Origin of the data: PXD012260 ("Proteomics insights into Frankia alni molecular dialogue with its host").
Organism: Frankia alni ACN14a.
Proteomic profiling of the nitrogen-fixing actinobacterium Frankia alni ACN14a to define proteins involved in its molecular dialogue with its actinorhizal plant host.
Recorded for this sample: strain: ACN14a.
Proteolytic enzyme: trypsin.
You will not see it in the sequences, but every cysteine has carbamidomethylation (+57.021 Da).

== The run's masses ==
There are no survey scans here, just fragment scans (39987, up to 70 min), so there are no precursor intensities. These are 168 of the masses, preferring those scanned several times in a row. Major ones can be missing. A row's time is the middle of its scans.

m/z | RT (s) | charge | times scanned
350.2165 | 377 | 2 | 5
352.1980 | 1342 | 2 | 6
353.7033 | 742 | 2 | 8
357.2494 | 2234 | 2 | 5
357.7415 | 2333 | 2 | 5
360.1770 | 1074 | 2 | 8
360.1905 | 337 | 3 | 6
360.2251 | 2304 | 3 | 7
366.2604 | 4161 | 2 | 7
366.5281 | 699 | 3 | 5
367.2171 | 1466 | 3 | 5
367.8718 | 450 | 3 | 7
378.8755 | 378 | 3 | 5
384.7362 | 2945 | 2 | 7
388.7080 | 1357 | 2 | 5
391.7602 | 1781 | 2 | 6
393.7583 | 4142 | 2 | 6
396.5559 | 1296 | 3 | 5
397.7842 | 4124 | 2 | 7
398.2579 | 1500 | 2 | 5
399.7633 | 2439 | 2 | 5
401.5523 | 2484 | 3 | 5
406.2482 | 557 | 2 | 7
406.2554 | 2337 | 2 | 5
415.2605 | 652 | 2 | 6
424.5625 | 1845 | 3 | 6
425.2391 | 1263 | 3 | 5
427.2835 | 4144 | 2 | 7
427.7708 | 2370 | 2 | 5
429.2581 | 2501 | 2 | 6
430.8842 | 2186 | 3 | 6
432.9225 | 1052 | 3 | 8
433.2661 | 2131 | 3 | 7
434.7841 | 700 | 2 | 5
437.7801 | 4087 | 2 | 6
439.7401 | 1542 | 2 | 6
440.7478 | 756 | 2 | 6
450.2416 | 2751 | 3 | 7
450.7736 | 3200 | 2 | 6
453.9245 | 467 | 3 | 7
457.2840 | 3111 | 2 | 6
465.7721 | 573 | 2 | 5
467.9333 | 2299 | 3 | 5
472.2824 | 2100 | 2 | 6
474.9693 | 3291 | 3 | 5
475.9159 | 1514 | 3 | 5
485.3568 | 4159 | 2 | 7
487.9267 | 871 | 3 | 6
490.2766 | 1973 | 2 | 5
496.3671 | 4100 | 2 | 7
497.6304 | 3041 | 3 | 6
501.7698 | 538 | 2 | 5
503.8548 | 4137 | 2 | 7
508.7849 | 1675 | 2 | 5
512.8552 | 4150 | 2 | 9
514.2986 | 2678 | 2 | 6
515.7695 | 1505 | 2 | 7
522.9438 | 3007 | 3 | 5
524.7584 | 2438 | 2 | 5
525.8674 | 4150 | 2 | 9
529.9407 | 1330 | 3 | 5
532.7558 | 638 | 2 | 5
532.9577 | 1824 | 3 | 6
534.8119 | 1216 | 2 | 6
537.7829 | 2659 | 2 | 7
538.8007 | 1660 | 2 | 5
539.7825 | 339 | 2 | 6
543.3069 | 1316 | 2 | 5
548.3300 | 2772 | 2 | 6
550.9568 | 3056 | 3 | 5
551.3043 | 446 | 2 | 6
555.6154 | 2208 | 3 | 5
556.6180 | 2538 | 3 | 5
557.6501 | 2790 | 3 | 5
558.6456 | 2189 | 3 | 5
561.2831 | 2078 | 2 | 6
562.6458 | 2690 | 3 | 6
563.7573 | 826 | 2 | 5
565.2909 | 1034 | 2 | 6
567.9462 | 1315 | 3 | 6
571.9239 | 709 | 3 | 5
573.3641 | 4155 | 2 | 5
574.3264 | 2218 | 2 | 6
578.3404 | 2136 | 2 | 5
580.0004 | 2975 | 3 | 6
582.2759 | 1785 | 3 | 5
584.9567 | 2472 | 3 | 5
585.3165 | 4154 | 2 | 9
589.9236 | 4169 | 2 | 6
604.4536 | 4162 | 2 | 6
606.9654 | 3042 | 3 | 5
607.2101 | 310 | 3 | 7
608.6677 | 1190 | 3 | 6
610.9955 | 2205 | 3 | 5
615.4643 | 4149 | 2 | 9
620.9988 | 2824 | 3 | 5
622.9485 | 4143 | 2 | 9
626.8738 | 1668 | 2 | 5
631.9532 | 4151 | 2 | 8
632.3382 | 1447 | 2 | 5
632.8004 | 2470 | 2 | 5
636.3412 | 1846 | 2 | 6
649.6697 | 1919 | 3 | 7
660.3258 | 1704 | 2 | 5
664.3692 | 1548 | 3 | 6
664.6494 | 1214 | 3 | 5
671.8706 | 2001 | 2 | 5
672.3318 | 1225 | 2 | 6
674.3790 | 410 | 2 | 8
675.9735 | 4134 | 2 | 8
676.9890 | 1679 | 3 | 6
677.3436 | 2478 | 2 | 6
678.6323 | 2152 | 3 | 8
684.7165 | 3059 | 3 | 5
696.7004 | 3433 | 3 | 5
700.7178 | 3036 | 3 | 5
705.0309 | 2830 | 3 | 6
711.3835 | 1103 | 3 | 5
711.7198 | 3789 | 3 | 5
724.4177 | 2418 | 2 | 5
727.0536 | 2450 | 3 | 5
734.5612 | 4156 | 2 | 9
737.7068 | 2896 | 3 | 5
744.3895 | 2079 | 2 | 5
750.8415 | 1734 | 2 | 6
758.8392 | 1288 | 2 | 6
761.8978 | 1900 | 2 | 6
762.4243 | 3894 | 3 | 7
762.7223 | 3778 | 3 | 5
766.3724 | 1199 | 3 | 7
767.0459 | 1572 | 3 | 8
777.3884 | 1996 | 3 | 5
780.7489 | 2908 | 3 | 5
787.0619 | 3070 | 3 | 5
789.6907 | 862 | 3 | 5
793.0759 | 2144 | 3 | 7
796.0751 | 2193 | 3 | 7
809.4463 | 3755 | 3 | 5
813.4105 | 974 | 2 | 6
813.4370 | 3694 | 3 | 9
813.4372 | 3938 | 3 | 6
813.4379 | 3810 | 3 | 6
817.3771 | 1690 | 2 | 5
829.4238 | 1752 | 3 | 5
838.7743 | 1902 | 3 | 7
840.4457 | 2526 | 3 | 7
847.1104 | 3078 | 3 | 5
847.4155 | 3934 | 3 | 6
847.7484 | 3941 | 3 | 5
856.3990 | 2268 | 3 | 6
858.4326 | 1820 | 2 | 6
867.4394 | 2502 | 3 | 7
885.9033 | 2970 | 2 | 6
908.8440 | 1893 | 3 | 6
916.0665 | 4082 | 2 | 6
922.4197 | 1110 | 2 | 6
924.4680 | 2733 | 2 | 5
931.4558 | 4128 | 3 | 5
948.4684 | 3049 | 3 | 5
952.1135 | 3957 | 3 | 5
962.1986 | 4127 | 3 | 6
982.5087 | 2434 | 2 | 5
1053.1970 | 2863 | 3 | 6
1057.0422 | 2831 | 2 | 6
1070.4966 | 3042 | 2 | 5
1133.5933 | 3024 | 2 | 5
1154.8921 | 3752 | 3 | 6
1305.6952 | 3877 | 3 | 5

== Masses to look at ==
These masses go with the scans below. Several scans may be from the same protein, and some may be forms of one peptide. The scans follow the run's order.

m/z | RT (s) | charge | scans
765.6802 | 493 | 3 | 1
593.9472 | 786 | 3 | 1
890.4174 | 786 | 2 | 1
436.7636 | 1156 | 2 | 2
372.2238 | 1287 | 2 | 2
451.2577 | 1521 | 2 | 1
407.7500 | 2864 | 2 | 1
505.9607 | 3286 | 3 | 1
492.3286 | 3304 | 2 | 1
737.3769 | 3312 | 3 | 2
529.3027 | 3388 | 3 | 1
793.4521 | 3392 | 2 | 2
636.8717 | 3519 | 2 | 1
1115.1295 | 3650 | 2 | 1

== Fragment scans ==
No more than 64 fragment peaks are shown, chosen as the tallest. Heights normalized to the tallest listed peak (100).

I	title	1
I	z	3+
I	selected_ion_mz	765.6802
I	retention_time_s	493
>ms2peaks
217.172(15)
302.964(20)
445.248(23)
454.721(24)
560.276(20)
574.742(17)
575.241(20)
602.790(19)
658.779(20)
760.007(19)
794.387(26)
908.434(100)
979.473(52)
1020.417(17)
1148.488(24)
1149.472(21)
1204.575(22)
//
Assignment: SAAGSDHHDAAAGPAAGGPHDQAAR (confidence 0.90)
From: tRNA(Ile)-lysidine synthase (hpt, Q0RBH6)
Assignments:
y4 445.248
y9(2+) 454.721
y5 560.276
b13(2+) 574.742
b13(2+) isotope 575.241
y13(2+) 602.790
b15(2+) 658.779
p-NH3(3+) 760.007
y7 794.387
y9 908.434
y10 979.473
b11 1020.417
b13 1148.488
y13 1204.575

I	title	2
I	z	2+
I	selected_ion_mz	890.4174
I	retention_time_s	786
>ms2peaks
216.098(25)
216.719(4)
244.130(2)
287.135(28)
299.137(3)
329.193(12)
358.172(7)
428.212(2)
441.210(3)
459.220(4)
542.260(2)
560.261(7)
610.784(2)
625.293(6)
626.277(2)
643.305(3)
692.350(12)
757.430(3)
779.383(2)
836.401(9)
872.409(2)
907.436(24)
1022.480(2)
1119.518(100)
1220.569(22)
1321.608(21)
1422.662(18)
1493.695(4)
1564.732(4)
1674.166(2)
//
Assignment: SQAATTTPDAGSPHEGPR (confidence 0.99)
From: tRNA(Ile)-lysidine synthase (hpt, Q0RBH6)
Assignments:
b2 216.098
int. AAT 244.130
b3 287.135
y3 329.193
b4 358.172
b5-H2O 441.210
b5 459.220
b6-H2O 542.260
b6 560.261
y12(2+) 610.784
b7-H2O 643.305
y6 692.350
y7 779.383
y8 836.401
y9 907.436
y11 1119.518
y12 1220.569
y13 1321.608
y14 1422.662
y15 1493.695
y16 1564.732

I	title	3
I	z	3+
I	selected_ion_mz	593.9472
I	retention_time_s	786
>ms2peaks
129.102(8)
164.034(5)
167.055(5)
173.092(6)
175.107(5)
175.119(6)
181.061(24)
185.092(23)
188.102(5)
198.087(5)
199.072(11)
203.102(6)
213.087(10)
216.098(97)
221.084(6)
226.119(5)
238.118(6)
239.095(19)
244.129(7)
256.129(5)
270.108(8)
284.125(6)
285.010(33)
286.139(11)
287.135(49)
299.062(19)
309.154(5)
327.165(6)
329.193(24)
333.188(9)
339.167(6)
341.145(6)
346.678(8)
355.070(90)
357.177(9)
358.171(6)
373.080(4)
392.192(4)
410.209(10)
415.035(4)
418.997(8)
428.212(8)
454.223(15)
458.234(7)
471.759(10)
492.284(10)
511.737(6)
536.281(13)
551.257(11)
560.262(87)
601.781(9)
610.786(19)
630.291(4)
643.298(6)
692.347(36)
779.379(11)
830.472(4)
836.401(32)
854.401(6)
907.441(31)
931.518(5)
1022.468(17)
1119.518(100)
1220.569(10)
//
Same neutral mass as scan 2, in a different charge state and at about the same time. The peaks in common include that scan's y3, y6, y7, y8, y9, y11, y12 and y12(2+).
Assignment: SQAATTTPDAGSPHEGPR (confidence 0.99)
From: tRNA(Ile)-lysidine synthase (hpt, Q0RBH6)
Assignments:
int. AT 173.092
int. TT-CO 175.107
y1 175.119
int. SP 185.092
a2 188.102
b2-H2O 198.087
b2-NH3 199.072
int. TT 203.102
int. PD 213.087
b2 216.098
int. AAT-H2O 226.119
int. AAT 244.129
b3-NH3 270.108
int. PDA 284.125
b3 287.135
y3 329.193
b4-NH3 341.145
y6(2+) 346.678
b4 358.171
y9(2+) 454.223
y4 458.234
y10(2+) 511.737
y11-H2O(2+) 551.257
b6 560.262
y12-H2O(2+) 601.781
y12(2+) 610.786
b7-H2O 643.298
y6 692.347
y7 779.379
y8 836.401
y9 907.441
y10 1022.468
y11 1119.518
y12 1220.569

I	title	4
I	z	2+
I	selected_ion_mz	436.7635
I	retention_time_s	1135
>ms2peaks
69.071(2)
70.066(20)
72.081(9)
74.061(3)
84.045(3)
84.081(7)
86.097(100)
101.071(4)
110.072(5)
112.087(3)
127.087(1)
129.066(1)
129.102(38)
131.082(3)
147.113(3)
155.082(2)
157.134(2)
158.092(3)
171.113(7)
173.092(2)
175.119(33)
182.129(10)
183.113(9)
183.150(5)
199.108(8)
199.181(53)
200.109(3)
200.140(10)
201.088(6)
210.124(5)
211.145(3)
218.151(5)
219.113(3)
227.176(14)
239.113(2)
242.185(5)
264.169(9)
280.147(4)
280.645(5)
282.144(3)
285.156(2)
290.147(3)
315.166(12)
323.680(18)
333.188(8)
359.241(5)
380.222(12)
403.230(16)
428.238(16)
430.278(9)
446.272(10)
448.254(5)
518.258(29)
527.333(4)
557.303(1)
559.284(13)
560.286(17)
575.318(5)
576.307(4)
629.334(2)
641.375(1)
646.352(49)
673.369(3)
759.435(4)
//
Assignment: ILKDLDR (confidence 0.99)
From: tRNA(Ile)-lysidine synthase (hpt, Q0RBH6)
Assignments:
immonium K-NH3 84.081
immonium L/I 86.097
immonium R-NH3 112.087
y1-NH3 158.092
y1 175.119
a2 199.181
b2 227.176
int. LK 242.185
y2 290.147
y5-NH3(2+) 315.166
y5(2+) 323.680
y6(2+) 380.222
y3 403.230
y4 518.258
y5 646.352
y6 759.435

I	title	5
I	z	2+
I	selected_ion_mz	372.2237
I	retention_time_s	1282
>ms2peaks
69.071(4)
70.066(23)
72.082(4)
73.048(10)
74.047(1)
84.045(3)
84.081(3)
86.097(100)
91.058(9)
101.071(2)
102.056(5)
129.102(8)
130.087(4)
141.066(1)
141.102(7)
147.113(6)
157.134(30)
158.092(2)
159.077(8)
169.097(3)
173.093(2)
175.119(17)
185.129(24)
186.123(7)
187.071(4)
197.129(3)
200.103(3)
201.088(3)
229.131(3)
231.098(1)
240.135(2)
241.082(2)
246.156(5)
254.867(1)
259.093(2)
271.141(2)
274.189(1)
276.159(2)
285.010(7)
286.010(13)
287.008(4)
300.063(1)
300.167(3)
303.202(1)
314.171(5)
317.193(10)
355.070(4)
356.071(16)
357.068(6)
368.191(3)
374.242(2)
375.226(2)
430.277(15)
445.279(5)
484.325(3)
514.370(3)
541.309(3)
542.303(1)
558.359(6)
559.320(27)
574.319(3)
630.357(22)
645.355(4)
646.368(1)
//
Assignment: IAELAAR (confidence 0.95)
From: tRNA(Ile)-lysidine synthase (hpt, Q0RBH6)
Assignments:
immonium E-H2O 84.045
immonium L/I 86.097
immonium E 102.056
a2 157.134
y1-NH3 158.092
int. AE-CO 173.093
y1 175.119
b2 185.129
int. AE 201.088
y2-NH3 229.131
y2 246.156
y3-NH3 300.167
b3 314.171
y3 317.193
y4 430.277
y5-H2O 541.309
y5 559.320
y6 630.357
Likely interfering peptide: DALAAGVK [z=2] - y1 147.113, b2 187.071, y3 303.202, y4 374.242, y5 445.279, y6 558.359

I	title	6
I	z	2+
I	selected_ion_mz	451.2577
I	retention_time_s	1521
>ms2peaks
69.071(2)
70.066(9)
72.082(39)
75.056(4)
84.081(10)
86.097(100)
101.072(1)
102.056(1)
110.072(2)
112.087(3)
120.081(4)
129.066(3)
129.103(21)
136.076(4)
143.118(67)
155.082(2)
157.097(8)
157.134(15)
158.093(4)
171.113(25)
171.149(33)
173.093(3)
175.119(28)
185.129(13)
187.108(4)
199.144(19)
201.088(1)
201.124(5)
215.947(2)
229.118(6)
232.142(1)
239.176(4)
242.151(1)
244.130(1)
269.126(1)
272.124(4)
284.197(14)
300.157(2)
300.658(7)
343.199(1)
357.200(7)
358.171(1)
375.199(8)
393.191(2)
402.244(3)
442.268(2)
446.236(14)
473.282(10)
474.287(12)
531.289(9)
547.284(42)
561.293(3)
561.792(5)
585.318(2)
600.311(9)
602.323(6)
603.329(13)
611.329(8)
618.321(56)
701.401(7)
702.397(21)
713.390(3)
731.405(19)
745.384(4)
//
Assignment: GIIATAAER (confidence 0.99)
From: Universal stress protein (uspA, Q0RSF9)
Assignments:
immonium L/I 86.097
immonium E 102.056
immonium R-NH3 112.087
a2 143.118
int. AT-H2O 155.082
int. IA-CO 157.134
y1-NH3 158.093
b2 171.113
int. AT 173.093
y1 175.119
int. IA 185.129
int. AE 201.088
int. ATA 244.130
int. AAE 272.124
b3 284.197
y6-H2O(2+) 300.658
y7-H2O(2+) 357.200
y3-NH3 358.171
y3 375.199
y4 446.236
y5 547.284
y6-H2O 600.311
y6 618.321
y7-H2O 713.390
y7 731.405

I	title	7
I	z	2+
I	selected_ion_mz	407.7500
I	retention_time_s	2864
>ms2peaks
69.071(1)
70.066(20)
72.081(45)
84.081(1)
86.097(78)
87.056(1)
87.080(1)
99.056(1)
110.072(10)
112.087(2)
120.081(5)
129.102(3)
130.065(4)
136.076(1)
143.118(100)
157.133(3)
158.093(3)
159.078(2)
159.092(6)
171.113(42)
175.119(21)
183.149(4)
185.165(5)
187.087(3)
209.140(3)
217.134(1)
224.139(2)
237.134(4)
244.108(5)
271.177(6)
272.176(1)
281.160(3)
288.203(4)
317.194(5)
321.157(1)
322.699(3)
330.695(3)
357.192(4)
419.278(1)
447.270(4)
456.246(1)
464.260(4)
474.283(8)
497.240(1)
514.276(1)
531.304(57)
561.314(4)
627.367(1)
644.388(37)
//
Assignment: AVIGWLR (confidence 0.99)
From: Aminoglycoside phosphotransferase domain-containing protein (FRAAL4770, Q0RGH6)
Assignments:
immonium V 72.081
immonium L/I 86.097
immonium R-NH3 112.087
a2 143.118
y1-NH3 158.093
immonium W 159.092
b2 171.113
y1 175.119
int. GW 244.108
y2-NH3 271.177
y2 288.203
y5(2+) 322.699
int. IGW 357.192
y3 474.283
y4-NH3 514.276
y4 531.304
y5-NH3 627.367
y5 644.388

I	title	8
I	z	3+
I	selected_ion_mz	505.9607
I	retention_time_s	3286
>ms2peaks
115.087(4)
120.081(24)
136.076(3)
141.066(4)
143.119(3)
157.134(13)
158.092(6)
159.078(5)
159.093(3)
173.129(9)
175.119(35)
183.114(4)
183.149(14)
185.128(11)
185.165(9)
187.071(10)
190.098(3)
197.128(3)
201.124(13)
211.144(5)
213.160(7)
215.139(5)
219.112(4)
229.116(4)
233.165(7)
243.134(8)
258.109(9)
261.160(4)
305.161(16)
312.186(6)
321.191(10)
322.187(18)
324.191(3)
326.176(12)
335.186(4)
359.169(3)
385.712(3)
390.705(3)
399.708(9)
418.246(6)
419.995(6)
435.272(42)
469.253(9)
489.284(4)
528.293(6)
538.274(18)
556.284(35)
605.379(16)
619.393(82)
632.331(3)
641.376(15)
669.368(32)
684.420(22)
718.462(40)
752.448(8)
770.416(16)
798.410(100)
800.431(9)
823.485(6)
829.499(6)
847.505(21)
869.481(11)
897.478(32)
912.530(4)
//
Assignment: SRGPASLEVLALFR (confidence 0.99)
From: tRNA(Ile)-lysidine synthase (hpt, Q0RBH6)
Assignments:
immonium F 120.081
int. AS-H2O 141.066
int. LA-CO 157.134
y1-NH3 158.092
int. AS 159.078
int. SL-CO 173.129
y1 175.119
int. SL-H2O 183.114
int. LA 185.128
int. VL-CO 185.165
int. SL 201.124
int. VL 213.160
int. LE-CO 215.139
int. EV 229.116
int. LF-CO 233.165
int. LE 243.134
int. LF 261.160
y2-NH3 305.161
y2 322.187
b7(2+) 335.186
b8-H2O(2+) 390.705
b8(2+) 399.708
y3-NH3 418.246
y3 435.272
b5 469.253
y4-NH3 489.284
b6-H2O 538.274
b6 556.284
y5 619.393
a7 641.376
b7 669.368
y6 718.462
a8 770.416
b8 798.410
y7-H2O 829.499
y7 847.505
a9 869.481
b9 897.478

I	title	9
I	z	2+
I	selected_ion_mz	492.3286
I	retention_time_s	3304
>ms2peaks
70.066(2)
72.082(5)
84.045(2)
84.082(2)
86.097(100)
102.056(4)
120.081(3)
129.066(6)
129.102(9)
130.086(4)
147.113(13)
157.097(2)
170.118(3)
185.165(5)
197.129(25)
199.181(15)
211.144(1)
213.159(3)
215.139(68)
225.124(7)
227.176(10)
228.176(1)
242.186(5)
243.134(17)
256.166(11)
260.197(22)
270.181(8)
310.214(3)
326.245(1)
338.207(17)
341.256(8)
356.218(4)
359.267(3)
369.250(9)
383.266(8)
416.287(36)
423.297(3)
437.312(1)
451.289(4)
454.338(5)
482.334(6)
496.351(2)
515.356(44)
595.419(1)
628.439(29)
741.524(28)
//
Assignment: EILLVGVLK (confidence 0.99)
From: tRNA(Ile)-lysidine synthase (hpt, Q0RBH6)
Assignments:
immonium V 72.082
immonium E-H2O 84.045
immonium K-NH3 84.082
immonium L/I 86.097
a1 102.056
y1-H2O 129.102
y1-NH3 130.086
y1 147.113
int. VG 157.097
int. LV-CO 185.165
int. IL-CO 199.181
int. LV 213.159
a2 215.139
b2-H2O 225.124
int. IL 227.176
y2-H2O 242.186
b2 243.134
int. VGV 256.166
y2 260.197
int. LVG 270.181
int. LLV 326.245
b3-H2O 338.207
y3-H2O 341.256
b3 356.218
y3 359.267
int. LVGV 369.250
int. LLVG 383.266
y4 416.287
b4-H2O 451.289
y5 515.356
y6 628.439
y7 741.524

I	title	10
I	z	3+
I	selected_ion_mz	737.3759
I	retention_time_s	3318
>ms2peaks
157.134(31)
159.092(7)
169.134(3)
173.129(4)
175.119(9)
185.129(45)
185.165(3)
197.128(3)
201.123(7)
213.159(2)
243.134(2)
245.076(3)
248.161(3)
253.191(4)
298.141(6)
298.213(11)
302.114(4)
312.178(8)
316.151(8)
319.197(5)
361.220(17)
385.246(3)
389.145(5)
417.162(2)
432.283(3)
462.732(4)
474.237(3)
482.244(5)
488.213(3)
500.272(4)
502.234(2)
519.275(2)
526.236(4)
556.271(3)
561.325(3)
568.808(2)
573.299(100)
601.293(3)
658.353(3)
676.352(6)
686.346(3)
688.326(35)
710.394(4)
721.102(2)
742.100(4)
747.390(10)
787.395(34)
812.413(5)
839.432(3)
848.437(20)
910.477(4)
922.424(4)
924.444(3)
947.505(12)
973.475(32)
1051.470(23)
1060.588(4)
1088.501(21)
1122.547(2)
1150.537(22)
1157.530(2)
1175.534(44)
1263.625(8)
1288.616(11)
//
Assignment: AATTHPDIDEVLVTADEIATK (confidence 0.99)
From: tRNA(Ile)-lysidine synthase (hpt, Q0RBH6)
Assignments:
y2 248.161
y3 319.197
int. LVTA 385.246
int. TADE 417.162
y4 432.283
b10(2+) 526.236
y5 561.325
y6 676.352
y7 747.390
y8 848.437
b9 922.424
y9 947.505
b10 1051.470
y10 1060.588
a11 1122.547
b11 1150.537
b12 1263.625

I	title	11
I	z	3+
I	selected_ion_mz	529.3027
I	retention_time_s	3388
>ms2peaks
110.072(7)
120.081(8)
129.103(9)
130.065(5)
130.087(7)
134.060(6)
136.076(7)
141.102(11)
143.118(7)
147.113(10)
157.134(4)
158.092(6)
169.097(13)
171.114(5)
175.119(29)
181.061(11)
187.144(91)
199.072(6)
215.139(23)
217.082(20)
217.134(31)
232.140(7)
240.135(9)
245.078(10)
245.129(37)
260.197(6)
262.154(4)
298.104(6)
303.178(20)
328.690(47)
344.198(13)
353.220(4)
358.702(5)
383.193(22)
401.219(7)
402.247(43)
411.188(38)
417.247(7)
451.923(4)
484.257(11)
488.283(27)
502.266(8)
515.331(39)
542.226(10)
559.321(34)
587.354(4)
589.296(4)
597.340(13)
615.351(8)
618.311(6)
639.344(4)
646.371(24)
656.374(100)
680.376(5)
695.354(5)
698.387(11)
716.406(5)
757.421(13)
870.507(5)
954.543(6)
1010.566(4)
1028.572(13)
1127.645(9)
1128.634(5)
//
Assignment: TLPFVGTLTPAAIER (confidence 0.99)
From: tRNA(Ile)-lysidine synthase (hpt, Q0RBH6)
Assignments:
immonium F 120.081
int. PA-CO 141.102
y1-NH3 158.092
int. PA 169.097
y1 175.119
a2 187.144
b2 215.139
int. PF-CO 217.134
int. PAA 240.135
int. PF 245.129
y6(2+) 328.690
int. PFV 344.198
int. PAAI 353.220
int. PFVG 401.219
y3 417.247
y4 488.283
int. PFVGT 502.266
y5 559.321
a6 587.354
b6-H2O 597.340
b6 615.351
y6-NH3 639.344
y6 656.374
b7-H2O 698.387
y7 757.421
y8 870.507
y10-H2O 1010.566
y10 1028.572
y11 1127.645

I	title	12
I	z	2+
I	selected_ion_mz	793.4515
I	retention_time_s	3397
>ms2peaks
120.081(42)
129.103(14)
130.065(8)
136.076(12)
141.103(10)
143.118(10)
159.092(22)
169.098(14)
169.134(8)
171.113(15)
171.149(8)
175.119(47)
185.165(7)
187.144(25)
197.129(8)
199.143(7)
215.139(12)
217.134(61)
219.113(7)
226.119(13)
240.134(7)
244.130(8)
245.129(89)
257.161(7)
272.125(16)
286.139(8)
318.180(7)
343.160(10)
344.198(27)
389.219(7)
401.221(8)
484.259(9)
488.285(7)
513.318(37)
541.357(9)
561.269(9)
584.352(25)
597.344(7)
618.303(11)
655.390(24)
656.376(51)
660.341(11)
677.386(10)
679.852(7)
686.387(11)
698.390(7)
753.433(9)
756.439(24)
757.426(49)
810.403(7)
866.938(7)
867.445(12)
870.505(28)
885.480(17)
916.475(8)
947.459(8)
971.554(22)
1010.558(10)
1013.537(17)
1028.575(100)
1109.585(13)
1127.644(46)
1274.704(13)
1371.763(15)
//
The same neutral mass as scan 11, in a different charge state and at about the same time. Shared peaks include scan 11's b2, y1, y4, y6, y7, y8, y10 and y11.
Assignment: TLPFVGTLTPAAIER (confidence 0.99)
From: tRNA(Ile)-lysidine synthase (hpt, Q0RBH6)
Assignments:
immonium F 120.081
int. PA-CO 141.103
int. PA 169.098
y1 175.119
a2 187.144
b2-H2O 197.129
b2 215.139
int. PF-CO 217.134
int. PAA 240.134
int. PF 245.129
int. PFV 344.198
int. PFVG 401.221
y4 488.285
b6-H2O 597.344
y6 656.376
y13-H2O(2+) 677.386
y13(2+) 686.387
b7-H2O 698.390
y7 757.426
y8 870.505
y9 971.554
y10-H2O 1010.558
y10 1028.575
y11 1127.644
y12 1274.704
y13 1371.763

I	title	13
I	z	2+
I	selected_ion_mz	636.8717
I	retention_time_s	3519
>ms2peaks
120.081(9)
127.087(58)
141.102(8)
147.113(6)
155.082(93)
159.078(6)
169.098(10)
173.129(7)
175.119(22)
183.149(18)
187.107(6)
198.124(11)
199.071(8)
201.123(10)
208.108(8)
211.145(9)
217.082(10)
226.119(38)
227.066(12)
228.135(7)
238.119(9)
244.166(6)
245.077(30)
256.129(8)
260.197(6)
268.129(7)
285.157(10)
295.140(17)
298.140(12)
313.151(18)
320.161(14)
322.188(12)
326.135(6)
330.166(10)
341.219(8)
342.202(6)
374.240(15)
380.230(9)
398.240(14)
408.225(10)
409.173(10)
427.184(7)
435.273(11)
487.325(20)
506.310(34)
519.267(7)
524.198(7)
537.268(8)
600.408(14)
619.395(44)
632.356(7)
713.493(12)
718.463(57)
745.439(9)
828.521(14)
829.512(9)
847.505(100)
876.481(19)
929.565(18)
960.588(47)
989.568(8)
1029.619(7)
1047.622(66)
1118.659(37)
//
Compared with scan 8, the neutral mass is about 243.13 Da lighter. Recurring here: scan 8's y1, y2, y3, y5, y6 and y7. Moved by the same mass: that scan's b5 to 226.119 (b3 here), b6 to 313.151 (b4 here).
Assignment: GPASLEVLALFR (confidence 0.99)
From: tRNA(Ile)-lysidine synthase (hpt, Q0RBH6)
Assignments:
immonium F 120.081
a2 127.087
int. PA-CO 141.102
b2 155.082
int. AS 159.078
int. PA 169.098
int. SL-CO 173.129
y1 175.119
a3 198.124
int. SL 201.123
b3-H2O 208.108
b3 226.119
int. PAS-H2O 238.119
int. PAS 256.129
a4 285.157
b4-H2O 295.140
b4 313.151
y2 322.188
int. SLE 330.166
int. LEV 342.202
b5-H2O 408.225
y3 435.273
y4 506.310
b6-H2O 537.268
y5 619.395
y6 718.463
y7 847.505
y8 960.588
y9-H2O 1029.619
y9 1047.622
y10 1118.659

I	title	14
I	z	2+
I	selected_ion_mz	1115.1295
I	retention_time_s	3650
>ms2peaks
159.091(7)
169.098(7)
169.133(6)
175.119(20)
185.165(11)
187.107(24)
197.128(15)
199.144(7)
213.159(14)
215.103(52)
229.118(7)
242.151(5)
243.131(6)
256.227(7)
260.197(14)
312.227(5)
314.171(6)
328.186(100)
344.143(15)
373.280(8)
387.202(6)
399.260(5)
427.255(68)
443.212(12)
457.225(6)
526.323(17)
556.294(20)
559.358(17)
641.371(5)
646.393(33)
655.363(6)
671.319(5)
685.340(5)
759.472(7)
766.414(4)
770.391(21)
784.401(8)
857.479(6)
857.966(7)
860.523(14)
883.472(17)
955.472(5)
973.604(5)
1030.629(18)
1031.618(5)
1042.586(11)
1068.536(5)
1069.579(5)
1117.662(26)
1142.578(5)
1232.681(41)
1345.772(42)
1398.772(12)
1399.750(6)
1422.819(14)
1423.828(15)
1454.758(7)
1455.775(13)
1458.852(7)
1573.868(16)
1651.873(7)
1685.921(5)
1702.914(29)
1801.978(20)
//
Assignment: DVLVVEDIIDSGLTLSWLLK isolated at M+1 (confidence 0.99)
From: tRNA(Ile)-lysidine synthase (hpt, Q0RBH6)
Assignments:
immonium W 159.091
int. VL-CO 185.165
a2 187.107
int. VV 199.144
int. VL 213.159
b2 215.103
int. VE 229.118
y2 260.197
int. VLV 312.227
b3 328.186
int. VED 344.143
y3 373.280
int. LSW 387.202
a4 399.260
b4 427.255
int. VVED 443.212
int. VEDI 457.225
b5 526.323
y4 559.358
y5 646.393
b6 655.363
y6 759.472
b7 770.391
y7 860.523
b8 883.472
y8 973.604
y9 1030.629
y10 1117.662
y11 1232.681
y12 1345.772
y13 1458.852
y14 1573.868
b16-H2O 1651.873
y15 1702.914
y16 1801.978

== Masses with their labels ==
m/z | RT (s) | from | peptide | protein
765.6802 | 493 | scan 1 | SAAGSDHHDAAAGPAAGGPHDQAAR | hpt
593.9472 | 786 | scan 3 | SQAATTTPDAGSPHEGPR | hpt
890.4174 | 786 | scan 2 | SQAATTTPDAGSPHEGPR | hpt
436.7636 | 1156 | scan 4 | ILKDLDR | hpt
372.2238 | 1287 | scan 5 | IAELAAR | hpt
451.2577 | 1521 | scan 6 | GIIATAAER | uspA
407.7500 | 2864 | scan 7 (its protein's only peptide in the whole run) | AVIGWLR | Aminoglycoside phosphotransferase domain-containing protein (Q0RGH6) (rests on one peptide)
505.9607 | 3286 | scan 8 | SRGPASLEVLALFR | hpt
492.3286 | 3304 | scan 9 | EILLVGVLK | hpt
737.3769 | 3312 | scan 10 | AATTHPDIDEVLVTADEIATK | hpt
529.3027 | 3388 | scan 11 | TLPFVGTLTPAAIER | hpt
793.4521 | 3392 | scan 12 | TLPFVGTLTPAAIER | hpt
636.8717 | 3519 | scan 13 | GPASLEVLALFR | hpt
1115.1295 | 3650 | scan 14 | DVLVVEDIIDSGLTLSWLLK isolated at M+1 | hpt

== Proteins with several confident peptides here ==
- Scans 1, 2, 3, 4, 5, 8, 9, 10, 11, 12, 13 and 14: 10 peptides of tRNA(Ile)-lysidine synthase (hpt, Q0RBH6). These scans cover residues 4-28, 427-472, 481-489, 528-534, 540-559, 563-576 and 612-626 of its 630 residues.